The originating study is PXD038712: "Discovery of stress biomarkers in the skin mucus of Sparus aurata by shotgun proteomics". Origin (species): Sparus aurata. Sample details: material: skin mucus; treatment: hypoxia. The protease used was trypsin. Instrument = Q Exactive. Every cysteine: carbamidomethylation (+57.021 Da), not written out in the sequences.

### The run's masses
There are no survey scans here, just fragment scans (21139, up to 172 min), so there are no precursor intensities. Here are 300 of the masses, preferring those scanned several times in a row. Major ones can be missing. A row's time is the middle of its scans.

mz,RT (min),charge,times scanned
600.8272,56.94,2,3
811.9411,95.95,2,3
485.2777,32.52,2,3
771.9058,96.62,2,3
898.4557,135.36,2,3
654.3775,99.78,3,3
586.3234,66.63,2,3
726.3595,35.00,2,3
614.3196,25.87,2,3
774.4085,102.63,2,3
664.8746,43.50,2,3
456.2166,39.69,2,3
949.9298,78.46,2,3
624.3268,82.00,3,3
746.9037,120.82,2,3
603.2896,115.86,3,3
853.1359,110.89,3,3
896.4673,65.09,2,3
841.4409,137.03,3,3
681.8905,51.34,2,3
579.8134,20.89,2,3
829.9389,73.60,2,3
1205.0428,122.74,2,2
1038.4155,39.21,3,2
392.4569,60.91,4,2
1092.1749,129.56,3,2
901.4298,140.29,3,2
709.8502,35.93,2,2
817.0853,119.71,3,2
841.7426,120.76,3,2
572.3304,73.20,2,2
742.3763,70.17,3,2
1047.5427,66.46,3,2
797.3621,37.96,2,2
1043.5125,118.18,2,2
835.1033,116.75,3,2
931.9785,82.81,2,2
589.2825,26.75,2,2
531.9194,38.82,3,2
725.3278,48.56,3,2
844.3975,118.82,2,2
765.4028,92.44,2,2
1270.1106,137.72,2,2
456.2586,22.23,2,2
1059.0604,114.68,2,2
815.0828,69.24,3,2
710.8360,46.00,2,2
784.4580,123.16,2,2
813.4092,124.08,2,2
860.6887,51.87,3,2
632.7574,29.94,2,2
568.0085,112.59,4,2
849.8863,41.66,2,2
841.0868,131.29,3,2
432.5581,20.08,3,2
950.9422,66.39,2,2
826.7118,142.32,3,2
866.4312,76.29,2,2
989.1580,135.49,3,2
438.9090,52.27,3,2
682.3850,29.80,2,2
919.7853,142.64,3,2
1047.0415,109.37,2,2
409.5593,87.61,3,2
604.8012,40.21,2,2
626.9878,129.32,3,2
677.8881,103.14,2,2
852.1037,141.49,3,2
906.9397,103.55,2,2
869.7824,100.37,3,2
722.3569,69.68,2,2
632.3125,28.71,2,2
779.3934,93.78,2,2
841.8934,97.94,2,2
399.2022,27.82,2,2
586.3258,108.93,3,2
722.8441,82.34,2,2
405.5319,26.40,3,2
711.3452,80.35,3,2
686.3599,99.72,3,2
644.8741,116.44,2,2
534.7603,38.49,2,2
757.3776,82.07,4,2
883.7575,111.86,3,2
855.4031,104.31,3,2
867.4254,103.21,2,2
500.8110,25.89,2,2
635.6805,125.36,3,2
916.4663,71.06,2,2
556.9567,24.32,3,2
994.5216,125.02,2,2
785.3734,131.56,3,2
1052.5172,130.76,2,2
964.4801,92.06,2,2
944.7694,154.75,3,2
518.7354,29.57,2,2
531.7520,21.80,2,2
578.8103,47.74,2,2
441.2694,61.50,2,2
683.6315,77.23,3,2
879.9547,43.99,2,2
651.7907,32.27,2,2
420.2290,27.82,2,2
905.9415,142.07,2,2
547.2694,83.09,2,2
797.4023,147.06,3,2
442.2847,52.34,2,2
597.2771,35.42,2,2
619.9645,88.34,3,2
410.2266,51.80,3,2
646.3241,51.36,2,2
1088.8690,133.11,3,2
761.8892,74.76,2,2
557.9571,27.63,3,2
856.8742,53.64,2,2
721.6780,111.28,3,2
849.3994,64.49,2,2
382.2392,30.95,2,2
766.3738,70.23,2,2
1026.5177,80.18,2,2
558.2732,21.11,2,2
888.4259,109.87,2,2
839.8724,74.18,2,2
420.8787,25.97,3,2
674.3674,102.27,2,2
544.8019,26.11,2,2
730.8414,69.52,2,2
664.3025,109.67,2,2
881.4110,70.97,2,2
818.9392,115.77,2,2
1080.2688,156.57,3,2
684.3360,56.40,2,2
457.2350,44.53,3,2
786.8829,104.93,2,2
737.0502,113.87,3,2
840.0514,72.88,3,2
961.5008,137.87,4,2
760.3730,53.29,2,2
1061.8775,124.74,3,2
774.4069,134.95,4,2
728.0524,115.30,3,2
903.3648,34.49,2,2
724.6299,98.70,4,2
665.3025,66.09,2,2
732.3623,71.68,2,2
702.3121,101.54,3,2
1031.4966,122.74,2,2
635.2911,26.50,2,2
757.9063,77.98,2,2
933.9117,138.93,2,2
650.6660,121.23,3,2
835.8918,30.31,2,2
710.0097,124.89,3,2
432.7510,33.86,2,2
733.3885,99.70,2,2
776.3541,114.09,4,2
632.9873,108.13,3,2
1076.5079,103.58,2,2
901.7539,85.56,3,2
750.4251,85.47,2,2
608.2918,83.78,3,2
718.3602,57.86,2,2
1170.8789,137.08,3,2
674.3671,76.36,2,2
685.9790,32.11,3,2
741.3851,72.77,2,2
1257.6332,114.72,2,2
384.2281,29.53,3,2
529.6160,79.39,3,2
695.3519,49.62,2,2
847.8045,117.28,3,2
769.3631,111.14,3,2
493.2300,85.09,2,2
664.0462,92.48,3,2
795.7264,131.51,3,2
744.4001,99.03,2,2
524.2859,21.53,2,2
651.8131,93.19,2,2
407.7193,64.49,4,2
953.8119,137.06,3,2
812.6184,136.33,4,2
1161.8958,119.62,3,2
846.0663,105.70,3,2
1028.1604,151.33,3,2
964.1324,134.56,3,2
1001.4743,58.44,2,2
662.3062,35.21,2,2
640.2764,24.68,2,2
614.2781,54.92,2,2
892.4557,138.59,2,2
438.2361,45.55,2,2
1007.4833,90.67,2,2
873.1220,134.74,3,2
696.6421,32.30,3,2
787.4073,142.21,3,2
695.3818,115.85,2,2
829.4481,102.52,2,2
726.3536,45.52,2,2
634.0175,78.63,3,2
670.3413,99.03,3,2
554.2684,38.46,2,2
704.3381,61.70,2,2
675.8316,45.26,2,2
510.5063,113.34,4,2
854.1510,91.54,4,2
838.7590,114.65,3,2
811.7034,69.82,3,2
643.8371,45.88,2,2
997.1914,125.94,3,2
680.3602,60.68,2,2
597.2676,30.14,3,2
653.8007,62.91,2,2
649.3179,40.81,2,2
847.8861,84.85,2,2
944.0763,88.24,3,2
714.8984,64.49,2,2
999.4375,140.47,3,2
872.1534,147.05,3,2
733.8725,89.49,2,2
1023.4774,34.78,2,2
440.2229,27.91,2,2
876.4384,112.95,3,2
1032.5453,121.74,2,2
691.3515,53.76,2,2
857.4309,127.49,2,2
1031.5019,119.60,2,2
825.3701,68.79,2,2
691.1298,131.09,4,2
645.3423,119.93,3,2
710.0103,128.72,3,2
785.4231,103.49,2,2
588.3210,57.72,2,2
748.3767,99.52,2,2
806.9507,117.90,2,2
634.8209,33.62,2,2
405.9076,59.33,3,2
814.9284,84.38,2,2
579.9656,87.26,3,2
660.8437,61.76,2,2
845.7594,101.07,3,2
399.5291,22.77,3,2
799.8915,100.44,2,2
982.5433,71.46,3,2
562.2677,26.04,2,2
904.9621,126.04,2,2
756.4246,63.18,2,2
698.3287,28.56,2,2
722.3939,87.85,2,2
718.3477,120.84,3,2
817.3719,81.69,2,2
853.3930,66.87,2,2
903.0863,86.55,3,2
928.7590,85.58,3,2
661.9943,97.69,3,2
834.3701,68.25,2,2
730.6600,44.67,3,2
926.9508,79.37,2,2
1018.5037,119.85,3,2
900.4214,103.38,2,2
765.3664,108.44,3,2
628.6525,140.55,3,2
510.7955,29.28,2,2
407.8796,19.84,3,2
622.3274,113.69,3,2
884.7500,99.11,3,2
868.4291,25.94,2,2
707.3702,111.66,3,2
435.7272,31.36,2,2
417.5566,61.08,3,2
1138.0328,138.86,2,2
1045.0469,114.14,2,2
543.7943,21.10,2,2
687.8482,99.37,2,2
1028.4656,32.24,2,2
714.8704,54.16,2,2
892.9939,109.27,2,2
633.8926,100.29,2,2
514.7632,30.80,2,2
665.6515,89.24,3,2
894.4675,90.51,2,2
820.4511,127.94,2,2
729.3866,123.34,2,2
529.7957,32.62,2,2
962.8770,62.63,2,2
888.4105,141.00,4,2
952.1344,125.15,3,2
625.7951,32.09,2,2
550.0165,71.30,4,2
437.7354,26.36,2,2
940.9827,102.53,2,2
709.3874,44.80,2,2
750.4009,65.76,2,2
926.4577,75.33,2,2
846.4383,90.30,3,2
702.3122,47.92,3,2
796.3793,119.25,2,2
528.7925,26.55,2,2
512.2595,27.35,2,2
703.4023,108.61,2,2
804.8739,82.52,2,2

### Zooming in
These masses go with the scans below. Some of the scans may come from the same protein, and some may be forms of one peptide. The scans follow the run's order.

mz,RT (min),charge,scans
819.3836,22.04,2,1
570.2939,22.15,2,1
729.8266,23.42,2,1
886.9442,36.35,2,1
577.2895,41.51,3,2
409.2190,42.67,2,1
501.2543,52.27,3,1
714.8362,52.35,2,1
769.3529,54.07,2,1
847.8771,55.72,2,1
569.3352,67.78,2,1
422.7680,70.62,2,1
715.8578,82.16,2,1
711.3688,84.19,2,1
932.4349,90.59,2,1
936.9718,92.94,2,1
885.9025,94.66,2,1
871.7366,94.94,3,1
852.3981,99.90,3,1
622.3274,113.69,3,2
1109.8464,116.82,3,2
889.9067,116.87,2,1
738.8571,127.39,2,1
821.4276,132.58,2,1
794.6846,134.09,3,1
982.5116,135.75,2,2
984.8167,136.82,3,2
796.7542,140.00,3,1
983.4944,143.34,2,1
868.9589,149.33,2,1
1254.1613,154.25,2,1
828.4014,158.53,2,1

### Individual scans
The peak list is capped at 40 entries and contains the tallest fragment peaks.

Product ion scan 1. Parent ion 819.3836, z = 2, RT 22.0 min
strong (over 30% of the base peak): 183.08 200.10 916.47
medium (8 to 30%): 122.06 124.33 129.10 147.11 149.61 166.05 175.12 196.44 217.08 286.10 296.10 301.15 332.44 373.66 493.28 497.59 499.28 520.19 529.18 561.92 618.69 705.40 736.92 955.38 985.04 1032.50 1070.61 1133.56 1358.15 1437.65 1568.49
Interpreted peaks: -
Top hit: unassigned

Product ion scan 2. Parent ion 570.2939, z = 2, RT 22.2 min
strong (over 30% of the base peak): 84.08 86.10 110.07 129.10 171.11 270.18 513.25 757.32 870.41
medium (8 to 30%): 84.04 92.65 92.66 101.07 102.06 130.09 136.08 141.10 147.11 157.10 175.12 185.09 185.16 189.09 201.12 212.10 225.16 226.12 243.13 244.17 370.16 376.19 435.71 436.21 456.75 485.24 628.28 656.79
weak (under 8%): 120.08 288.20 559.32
Interpreted peaks: 175.12: y1; 376.19: y3; 513.25: y4; 628.28: y5; 757.32: y6; 870.41: y7; 435.71: y7^2; 485.24: y8^2; 171.11: b2; 270.18: b3; 370.16: y6-H2O^2; 129.10: internal GV-CO; 157.10: internal GV; 243.13: internal IE; 84.04: immonium E-H2O; 86.10: immonium L/I; 102.06: immonium E; 110.07: immonium H
Top hit: LGVIEDHSNR [confident, 99%]
Source protein: Endoplasmin (HSP90B1, A0A671XH81)

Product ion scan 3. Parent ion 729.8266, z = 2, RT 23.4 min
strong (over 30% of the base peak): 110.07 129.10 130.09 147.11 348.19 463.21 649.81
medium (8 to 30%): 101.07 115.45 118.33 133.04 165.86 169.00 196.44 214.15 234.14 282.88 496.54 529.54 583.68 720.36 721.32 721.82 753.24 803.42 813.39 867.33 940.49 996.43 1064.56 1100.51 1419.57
Interpreted peaks: 147.11: y1; 234.14: y2; 348.19: y3; 463.21: y4; 803.42: y7; 940.49: y8; 1100.51: y9; 649.81: y11^2; 996.43: b8; 129.10: y1-H2O; 130.09: y1-NH3; 753.24: b6-NH3; 133.04: a1; 721.32: precursor-NH3^2; 110.07: immonium H; 721.82: precursor-NH3^2 isotope
Top hit: CPTCHNILDNSK [confident, 99%]
Source protein: 5'-nucleotidase (NT5C3B, A0A671XPD1)

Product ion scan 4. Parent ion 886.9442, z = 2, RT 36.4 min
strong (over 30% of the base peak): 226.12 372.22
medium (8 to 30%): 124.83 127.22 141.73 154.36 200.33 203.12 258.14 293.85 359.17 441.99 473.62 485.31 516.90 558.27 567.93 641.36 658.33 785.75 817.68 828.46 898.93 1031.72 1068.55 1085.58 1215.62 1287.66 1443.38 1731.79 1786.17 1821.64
Interpreted peaks: 372.22: y3; 485.31: y4; 828.46: y7; 1215.62: y10; 359.17: b3; 558.27: b5; 258.14: y2-NH3; 203.12: a2
Top hit: VMQQAMQQSQQLPQK [probable, 90%]
Source protein: Splicing factor 3A subunit 1 (SF3A1, A0A671UT06)

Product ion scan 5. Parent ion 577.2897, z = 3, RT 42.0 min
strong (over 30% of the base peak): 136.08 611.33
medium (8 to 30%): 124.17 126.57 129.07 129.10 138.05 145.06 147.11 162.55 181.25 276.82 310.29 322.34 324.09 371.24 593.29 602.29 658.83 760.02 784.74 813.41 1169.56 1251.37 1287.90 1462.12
Interpreted peaks: -
Top hit: unassigned

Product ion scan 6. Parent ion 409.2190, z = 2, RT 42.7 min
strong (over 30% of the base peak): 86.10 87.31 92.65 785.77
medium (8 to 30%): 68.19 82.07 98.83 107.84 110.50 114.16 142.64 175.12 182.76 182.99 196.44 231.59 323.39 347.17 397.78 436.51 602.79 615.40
Interpreted peaks: -
Top hit: unidentified

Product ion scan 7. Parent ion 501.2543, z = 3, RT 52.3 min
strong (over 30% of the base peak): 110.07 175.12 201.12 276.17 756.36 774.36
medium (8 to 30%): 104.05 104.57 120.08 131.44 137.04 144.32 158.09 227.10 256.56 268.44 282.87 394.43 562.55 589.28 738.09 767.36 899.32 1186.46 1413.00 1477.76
Interpreted peaks: -
Top hit: no confident match

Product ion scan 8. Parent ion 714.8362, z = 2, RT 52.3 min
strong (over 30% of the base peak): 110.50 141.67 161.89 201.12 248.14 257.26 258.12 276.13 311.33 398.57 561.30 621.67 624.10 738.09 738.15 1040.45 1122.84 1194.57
Interpreted peaks: 1040.45: y10; 276.13: b2; 258.12: b2-H2O; 248.14: a2
Top hit: QFIPDGTYSGSEK [possible, 60%] / something else [possible, 40%]
Source protein: Cell cycle associated protein 1b (CAPRIN1, A0A671X9Y5), if the peptide is right

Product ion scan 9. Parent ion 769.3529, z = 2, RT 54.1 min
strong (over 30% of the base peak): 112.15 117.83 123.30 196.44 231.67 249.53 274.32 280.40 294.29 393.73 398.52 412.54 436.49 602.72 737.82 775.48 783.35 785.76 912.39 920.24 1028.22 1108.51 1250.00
Interpreted peaks: 783.35: y7; 912.39: y8; 1108.51: y10
Top hit: LSDNPVEAGEDYTK [possible, 60%] / something else [possible, 40%]
Source protein: Ribonuclease H2 subunit B (RNASEH2B, A0A671V3P3), if the peptide is right

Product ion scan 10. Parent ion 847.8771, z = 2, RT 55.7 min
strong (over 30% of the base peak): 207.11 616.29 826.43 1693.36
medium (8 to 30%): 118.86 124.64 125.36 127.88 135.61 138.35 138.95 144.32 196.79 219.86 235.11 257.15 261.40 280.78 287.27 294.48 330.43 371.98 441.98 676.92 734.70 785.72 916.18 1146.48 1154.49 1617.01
Interpreted peaks: 616.29: y5; 826.43: y7; 1146.48: y9; 235.11: b2; 207.11: a2
Top hit: SFVSQCCPLPEQDK [probable, 90%]
Source protein: Extracellular matrix protein 1b (LOC115567919, A0A671X3S3)

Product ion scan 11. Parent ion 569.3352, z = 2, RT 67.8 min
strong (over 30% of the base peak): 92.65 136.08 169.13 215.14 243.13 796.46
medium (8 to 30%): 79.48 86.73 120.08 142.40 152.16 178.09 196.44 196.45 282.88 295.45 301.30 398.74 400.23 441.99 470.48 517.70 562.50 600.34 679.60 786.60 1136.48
Interpreted peaks: 400.23: y3; 600.34: y5; 796.46: y7; 398.74: y7^2; 243.13: b2; 215.14: a2
Top hit: EIVPVSIPQR [probable, 90%]
Source protein: acetyl-CoA C-acetyltransferase (ACAT1, A0A671W2S9)

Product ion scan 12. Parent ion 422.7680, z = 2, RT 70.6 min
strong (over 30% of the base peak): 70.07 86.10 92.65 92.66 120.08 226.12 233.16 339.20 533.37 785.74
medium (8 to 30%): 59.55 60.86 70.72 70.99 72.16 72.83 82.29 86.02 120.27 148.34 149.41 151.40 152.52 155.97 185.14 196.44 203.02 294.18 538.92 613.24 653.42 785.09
Interpreted peaks: 294.18: y2; 339.20: b3; 70.07: immonium P; 86.10: immonium L/I; 120.08: immonium F
Top hit: LQPVIFK [likely, 75%] / something else [unlikely, 25%]
Source protein: Growth regulating estrogen receptor binding 1 (GREB1, A0A671VCH0), if the peptide is right

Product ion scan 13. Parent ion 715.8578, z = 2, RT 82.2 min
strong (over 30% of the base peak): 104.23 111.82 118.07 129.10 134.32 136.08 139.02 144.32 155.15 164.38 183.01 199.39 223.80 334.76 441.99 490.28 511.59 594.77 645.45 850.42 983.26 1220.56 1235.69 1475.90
Interpreted peaks: 490.28: y4; 850.42: y7; 1220.56: y11
Top hit: LPTGPDSCIPAFR [probable, 90%]
Source protein: Myeloid-specific peroxidase (mpx, A0A671YI18)

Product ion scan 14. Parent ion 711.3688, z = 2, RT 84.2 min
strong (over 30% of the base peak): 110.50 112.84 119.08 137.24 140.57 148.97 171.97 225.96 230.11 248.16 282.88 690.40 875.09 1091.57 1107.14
Interpreted peaks: 248.16: y2; 690.40: y6; 1091.57: y9; 230.11: b2
Top hit: TQTCLQTLLDTK [probable, 90%]
Source protein: GCN1 activator of EIF2AK4 (GCN1, A0A671VNW3)

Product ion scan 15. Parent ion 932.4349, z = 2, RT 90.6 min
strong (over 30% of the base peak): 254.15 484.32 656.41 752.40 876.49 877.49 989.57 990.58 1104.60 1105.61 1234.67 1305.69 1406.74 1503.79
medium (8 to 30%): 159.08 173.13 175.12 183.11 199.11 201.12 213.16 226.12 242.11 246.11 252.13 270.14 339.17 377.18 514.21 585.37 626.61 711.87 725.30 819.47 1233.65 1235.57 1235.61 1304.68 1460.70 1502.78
Interpreted peaks: 725.30: y6; 242.11: b3
Top hit: SPGYPQPEGLLGECMTK [possible, 60%] / something else [possible, 40%]
Source protein: Endophilin-A (SH3GL1, A0A671WZX0), if the peptide is right
Another precursor seems to contribute: LSASPTAEDLGYATPIVR [z=2] - 175.12: y1; 201.12: b2; 484.32: y4; 585.37: y5; 656.41: y6; 819.47: y7; 876.49: y8; 989.57: y9; 1104.60: y10; 1233.65: y11; 1304.68: y12; 1502.78: y14

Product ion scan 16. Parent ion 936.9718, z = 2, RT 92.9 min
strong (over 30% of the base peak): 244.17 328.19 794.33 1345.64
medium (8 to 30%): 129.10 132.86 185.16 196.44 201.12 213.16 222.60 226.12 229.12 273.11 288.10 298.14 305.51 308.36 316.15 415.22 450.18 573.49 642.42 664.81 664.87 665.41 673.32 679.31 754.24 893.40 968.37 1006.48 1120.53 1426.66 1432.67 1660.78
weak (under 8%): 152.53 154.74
Interpreted peaks: 244.17: y2; 679.31: y6; 794.33: y7; 893.40: y8; 1006.48: y9; 1120.53: y10; 1345.64: y12; 673.32: y12^2; 1432.67: y13; 1660.78: y15; 213.16: b2; 328.19: b3; 129.10: y1-H2O; 415.22: y4-NH3; 664.81: y12-NH3^2; 185.16: a2; 201.12: internal LS; 226.12: internal PQ; 229.12: internal DL; 298.14: internal DLS-H2O; 316.15: internal DLS
Top hit: LVDLSPQNLVDCSSTPK [confident, 99%]
Source protein: a variant or close relative of Cystein proteinase inhibitor protein salarin (CTSS, A0A671VG63)

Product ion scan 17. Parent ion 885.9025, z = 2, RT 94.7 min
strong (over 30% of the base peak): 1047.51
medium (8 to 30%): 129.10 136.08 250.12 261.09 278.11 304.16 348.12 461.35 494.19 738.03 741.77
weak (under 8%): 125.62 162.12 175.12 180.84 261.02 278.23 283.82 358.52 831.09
Interpreted peaks: 175.12: y1; 304.16: y2; 1047.51: y9; 278.11: b2; 494.19: b4; 261.09: b2-NH3; 250.12: a2; 348.12: internal TDM; 136.08: immonium Y
Top hit: NYTDMVPLGTYPDER [probable, 90%]
Source protein: Uncharacterized protein (LOC115573999, A0A671WVG5)

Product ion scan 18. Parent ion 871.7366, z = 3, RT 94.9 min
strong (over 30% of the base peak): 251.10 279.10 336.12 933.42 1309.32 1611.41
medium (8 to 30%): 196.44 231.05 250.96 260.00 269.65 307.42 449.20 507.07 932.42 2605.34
Interpreted peaks: 932.42: y15^2; 279.10: b2; 336.12: b3; 449.20: b4; 251.10: a2
Top hit: DYGLVTTPQLHYMVCCQNTQGK [possible, 60%] / something else [possible, 40%]
Source protein: Phosphoacetylglucosamine mutase (PGM3, A0A671X0C9), if the peptide is right

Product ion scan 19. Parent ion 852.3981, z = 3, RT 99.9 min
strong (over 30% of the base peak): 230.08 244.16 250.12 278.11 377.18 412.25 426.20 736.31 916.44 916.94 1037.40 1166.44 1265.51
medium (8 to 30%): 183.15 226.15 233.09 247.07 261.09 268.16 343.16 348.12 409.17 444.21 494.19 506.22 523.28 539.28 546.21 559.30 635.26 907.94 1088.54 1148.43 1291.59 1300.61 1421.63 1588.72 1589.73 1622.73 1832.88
Against scan 17, this peptide measures about 784.38 Da heavier. Recurring here: scan 17's b2 and b4. Shifted by that mass: scan 17's y2 to 1088.54 (y9 here).
Interpreted peaks: 244.16: y2; 412.25: y4; 1088.54: y9; 1300.61: y11; 916.44: y16^2; 278.11: b2; 494.19: b4; 226.15: y2-H2O; 523.28: y5-H2O; 261.09: b2-NH3; 250.12: a2; 268.16: internal PLG; 348.12: internal TDM; 916.94: y16^2 isotope
Top hit: NYTDMVPLGTYPDERFDEPAPK [probable, 90%]
Source protein: Uncharacterized protein (LOC115573999, A0A671WVG5)
Another precursor seems to contribute: DNLTLWTSDNQVEGEDTEESRD [z=3] - 230.08: b2; 343.16: b3; 377.18: y3; 444.21: b4; 506.22: y4; 635.26: y5; 736.31: y6; 1037.40: y9; 1166.44: y10; 1265.51: y11

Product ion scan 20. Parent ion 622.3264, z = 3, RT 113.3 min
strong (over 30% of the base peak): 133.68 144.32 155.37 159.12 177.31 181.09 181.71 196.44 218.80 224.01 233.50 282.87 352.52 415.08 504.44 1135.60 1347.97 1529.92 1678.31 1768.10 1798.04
Interpreted peaks: -
Top hit: none found

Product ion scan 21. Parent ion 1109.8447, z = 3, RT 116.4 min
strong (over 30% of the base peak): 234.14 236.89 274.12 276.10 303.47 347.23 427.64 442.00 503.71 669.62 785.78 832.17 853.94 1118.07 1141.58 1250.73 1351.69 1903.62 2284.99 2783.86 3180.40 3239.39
Interpreted peaks: -
Top hit: unidentified

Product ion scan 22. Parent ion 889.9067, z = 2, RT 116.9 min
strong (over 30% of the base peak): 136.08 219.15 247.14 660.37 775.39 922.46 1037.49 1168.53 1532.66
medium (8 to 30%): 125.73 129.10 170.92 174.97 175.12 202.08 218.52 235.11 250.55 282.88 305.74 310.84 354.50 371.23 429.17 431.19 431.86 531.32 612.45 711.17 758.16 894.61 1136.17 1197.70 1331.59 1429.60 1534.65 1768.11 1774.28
Interpreted peaks: 175.12: y1; 531.32: y5; 660.37: y6; 775.39: y7; 922.46: y8; 1037.49: y9; 1168.53: y10; 1331.59: y11; 1532.66: y13; 247.14: b2; 431.19: b4-NH3; 219.15: a2; 202.08: internal SN; 235.11: internal FS; 136.08: immonium Y
Top hit: VFSNYMDFDESGVLR [confident, 99%]
Source protein: 5'-nucleotidase (NT5C3B, A0A671XPD1)

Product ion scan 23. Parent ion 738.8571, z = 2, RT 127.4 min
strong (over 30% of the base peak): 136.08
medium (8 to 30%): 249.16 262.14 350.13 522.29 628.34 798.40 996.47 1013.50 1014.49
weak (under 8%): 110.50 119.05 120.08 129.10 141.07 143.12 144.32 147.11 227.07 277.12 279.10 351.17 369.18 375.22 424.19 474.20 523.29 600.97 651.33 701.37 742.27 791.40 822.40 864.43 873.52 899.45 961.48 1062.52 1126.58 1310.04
Interpreted peaks: 147.11: y1; 701.37: y5; 864.43: y6; 961.48: y7; 1062.52: y8; 129.10: y1-H2O; 227.07: b2-H2O; 120.08: immonium F; 136.08: immonium Y
Top hit: EDGITPYMLFYK [probable, 90%]
Source protein: Translationally-controlled tumor protein homolog (TPT1, A0A671WRH3)

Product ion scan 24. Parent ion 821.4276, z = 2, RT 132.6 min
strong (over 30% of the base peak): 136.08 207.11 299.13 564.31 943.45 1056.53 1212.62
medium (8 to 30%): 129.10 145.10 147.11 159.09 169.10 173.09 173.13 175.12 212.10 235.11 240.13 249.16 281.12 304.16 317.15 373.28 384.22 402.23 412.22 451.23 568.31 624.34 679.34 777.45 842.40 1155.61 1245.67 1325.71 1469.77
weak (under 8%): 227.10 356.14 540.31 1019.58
Interpreted peaks: 175.12: y1; 304.16: y2; 451.23: y3; 564.31: y4; 679.34: y5; 842.40: y6; 943.45: y7; 1056.53: y8; 1155.61: y9; 1212.62: y10; 1325.71: y11; 1469.77: y13; 173.09: b2; 317.15: b4; 212.10: b3-H2O; 299.13: b4-H2O; 412.22: b5-H2O; 568.31: b7-H2O; 145.10: a2; 136.08: immonium Y
Top hit: ATGSIGVLTYDLFER [confident, 99%]
Source protein: DELTA-sagatoxin-Srs1a-like (apnl, A0A671XUX8)

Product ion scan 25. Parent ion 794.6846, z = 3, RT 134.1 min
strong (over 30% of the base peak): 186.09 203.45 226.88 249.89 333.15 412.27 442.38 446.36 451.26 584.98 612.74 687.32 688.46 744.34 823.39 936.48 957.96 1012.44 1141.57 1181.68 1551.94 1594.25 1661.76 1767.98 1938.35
Interpreted peaks: 451.26: y3; 823.39: y6; 936.48: y7; 186.09: b2; 333.15: b3
Top hit: NAFACFDEEGTGFIQEDYLR [probable, 90%]
Source protein: Myosin, light chain 12, genome duplicate 1 (myl12.1, A0A671TVD2)

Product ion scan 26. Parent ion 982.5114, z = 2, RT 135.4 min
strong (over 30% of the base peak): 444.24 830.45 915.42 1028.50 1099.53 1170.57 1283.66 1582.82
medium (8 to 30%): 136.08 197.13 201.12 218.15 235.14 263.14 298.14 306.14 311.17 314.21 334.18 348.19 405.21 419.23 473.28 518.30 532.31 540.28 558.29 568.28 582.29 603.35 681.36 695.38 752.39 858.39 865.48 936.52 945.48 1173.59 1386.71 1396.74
Interpreted peaks: 218.15: y2; 444.24: y4; 558.29: y5; 858.39: y8; 915.42: y9; 1028.50: y10; 1099.53: y11; 1170.57: y12; 1283.66: y13; 1396.74: y14; 263.14: b2; 334.18: b3; 405.21: b4; 568.28: b5; 681.36: b6; 865.48: b8; 936.52: b9; 201.12: y2-NH3; 540.28: y5-H2O; 235.14: a2; 298.14: internal PEA; 306.14: internal AAY; 348.19: internal AYL; 419.23: internal AAYL; 136.08: immonium Y
Top hit: YVAAYLLAALGGNENPEAK [confident, 99%]
Source protein: Large ribosomal subunit protein P2 (LOC115579752, A0A671TSZ7)

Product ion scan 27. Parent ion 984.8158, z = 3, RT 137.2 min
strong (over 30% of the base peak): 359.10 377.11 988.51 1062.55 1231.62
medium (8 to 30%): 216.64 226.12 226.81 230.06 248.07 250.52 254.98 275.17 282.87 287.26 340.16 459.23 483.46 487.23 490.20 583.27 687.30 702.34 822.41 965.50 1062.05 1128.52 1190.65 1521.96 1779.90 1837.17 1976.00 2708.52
Interpreted peaks: 965.50: y9; 1062.55: y10; 1190.65: y11; 1779.90: y16; 1976.00: y18; 988.51: y18^2; 1062.05: y19^2; 1231.62: y22^2; 248.07: b2; 377.11: b3; 490.20: b4; 230.06: b2-H2O; 359.10: b3-H2O; 226.12: internal PQ; 340.16: internal PQN; 487.23: internal PQNF; 687.30: internal PVTEEM
Top hit: CSELPQNFPVTEEMVKPFLEGGSSLR via the M+1 peak [probable, 90%]
Source protein: Uncharacterized protein (LOC115573999, A0A671WVG5)

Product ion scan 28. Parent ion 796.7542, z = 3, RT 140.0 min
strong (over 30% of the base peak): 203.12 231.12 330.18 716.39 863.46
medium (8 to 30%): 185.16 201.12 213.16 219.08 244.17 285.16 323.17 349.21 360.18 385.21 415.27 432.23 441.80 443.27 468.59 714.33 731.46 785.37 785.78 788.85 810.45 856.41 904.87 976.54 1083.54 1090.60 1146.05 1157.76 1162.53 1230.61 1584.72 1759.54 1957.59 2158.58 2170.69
Interpreted peaks: 349.21: y3; 716.39: y7; 863.46: y8; 976.54: y9; 1090.60: y10; 231.12: b2; 330.18: b3; 443.27: b4; 203.12: a2; 415.27: a4; 185.16: internal VI-CO; 201.12: internal SL; 213.16: internal VI; 385.21: internal PSLS
Top hit: VMVIPSLSEAEAANLFPNGVTTK [probable, 90%]
Source protein: Peroxiredoxin-6 (prdx6, A0A671V7L5)

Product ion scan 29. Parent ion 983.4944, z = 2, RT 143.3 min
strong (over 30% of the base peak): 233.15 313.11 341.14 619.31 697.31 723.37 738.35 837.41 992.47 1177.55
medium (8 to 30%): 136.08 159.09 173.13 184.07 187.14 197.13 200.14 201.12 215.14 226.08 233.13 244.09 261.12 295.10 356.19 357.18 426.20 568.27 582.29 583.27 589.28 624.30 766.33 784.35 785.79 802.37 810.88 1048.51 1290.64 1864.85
Interpreted peaks: 233.15: y2; 197.13: b2; 723.37: b6; 837.41: b7; 1048.51: b9; 1177.55: b10; 1290.64: b11; 215.14: y2-H2O; 341.14: internal PNE; 357.18: internal NEI; 583.27: internal PNEIE; 624.30: internal PYSYL; 697.31: internal PNEIEN; 738.35: internal PYSYLN; 136.08: immonium Y
Top hit: VPYSYLNPNEIENSITI [probable, 90%]
Source protein: Uncharacterized protein (LOC115573999, A0A671WVG5)

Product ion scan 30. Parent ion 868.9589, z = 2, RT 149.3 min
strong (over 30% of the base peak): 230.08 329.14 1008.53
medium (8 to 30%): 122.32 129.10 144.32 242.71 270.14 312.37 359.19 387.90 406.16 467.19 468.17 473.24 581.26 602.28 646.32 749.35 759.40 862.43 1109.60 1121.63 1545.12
Interpreted peaks: 1008.53: y8; 1121.63: y9; 230.08: b2; 329.14: b3; 129.10: y1-H2O; 406.16: internal FEE; 473.24: internal PVFE; 602.28: internal PVFEE; 749.35: internal PVFEEF
Top hit: DNVSSLLPVFEEFLK [probable, 90%]
Source protein: GCN1 activator of EIF2AK4 (GCN1, A0A671VNW3)

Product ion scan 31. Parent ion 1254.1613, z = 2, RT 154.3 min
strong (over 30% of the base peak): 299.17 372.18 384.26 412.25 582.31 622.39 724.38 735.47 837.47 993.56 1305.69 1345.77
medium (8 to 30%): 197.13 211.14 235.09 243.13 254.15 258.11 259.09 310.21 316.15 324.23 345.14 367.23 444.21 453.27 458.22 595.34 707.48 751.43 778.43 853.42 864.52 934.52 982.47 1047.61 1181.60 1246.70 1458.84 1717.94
Interpreted peaks: -
Top hit: unknown

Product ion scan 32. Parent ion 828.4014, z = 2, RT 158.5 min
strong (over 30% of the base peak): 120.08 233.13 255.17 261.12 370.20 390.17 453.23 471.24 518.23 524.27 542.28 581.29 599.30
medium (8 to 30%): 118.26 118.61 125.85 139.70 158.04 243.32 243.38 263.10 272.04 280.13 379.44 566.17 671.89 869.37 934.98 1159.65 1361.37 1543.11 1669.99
Interpreted peaks: -
Top hit: none found

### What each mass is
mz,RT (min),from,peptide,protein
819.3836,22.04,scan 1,not assigned,-
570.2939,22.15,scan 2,LGVIEDHSNR,HSP90B1
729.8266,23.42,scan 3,CPTCHNILDNSK,NT5C3B
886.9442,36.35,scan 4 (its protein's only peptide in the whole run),VMQQAMQQSQQLPQK,SF3A1 (rests on one peptide)
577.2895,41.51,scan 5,not assigned,-
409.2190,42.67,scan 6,not assigned,-
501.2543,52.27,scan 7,not assigned,-
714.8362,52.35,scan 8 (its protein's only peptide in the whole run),QFIPDGTYSGSEK (uncertain),"CAPRIN1, if the peptide is right (rests on one peptide)"
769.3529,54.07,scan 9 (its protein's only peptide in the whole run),LSDNPVEAGEDYTK (uncertain),"RNASEH2B, if the peptide is right (rests on one peptide)"
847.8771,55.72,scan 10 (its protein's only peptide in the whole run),SFVSQCCPLPEQDK,Extracellular matrix protein 1b (A0A671X3S3) (rests on one peptide)
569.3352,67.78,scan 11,EIVPVSIPQR,ACAT1
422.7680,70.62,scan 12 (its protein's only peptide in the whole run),LQPVIFK (uncertain),"GREB1, if the peptide is right (rests on one peptide)"
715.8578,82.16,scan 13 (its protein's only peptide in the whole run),LPTGPDSCIPAFR,mpx (rests on one peptide)
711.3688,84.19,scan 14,TQTCLQTLLDTK,GCN1
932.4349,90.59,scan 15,SPGYPQPEGLLGECMTK (uncertain),"SH3GL1, if the peptide is right"
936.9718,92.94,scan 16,LVDLSPQNLVDCSSTPK,a variant or close relative of CTSS
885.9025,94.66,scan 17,NYTDMVPLGTYPDER,Uncharacterized protein (A0A671WVG5)
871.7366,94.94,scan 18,DYGLVTTPQLHYMVCCQNTQGK (uncertain),"PGM3, if the peptide is right"
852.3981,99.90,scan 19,NYTDMVPLGTYPDERFDEPAPK,Uncharacterized protein (A0A671WVG5)
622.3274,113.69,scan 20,not assigned,-
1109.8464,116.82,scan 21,not assigned,-
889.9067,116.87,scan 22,VFSNYMDFDESGVLR,NT5C3B
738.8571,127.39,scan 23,EDGITPYMLFYK,TPT1
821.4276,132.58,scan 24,ATGSIGVLTYDLFER,apnl
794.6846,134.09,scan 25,NAFACFDEEGTGFIQEDYLR,myl12.1
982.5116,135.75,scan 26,YVAAYLLAALGGNENPEAK,Large ribosomal subunit protein P2 (A0A671TSZ7)
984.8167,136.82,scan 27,CSELPQNFPVTEEMVKPFLEGGSSLR via the M+1 peak,Uncharacterized protein (A0A671WVG5)
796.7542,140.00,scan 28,VMVIPSLSEAEAANLFPNGVTTK,prdx6
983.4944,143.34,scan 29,VPYSYLNPNEIENSITI,Uncharacterized protein (A0A671WVG5)
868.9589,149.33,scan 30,DNVSSLLPVFEEFLK,GCN1
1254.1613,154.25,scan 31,not assigned,-
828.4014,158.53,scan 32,not assigned,-

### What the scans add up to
- Scans 3 and 22: 2 peptides of 5'-nucleotidase (NT5C3B, A0A671XPD1). These scans cover residues 60-71 and 183-197 of its 296 residues.
- Scans 14 and 30: 2 peptides of GCN1 activator of EIF2AK4 (GCN1, A0A671VNW3). These scans cover residues 1276-1290 and 1578-1589 of its 2656 residues.
- Scans 17, 19, 27 and 29: 4 peptides of Uncharacterized protein (LOC115573999, A0A671WVG5). These scans cover residues 276-301, 632-653 and 679-695 of its 695 residues.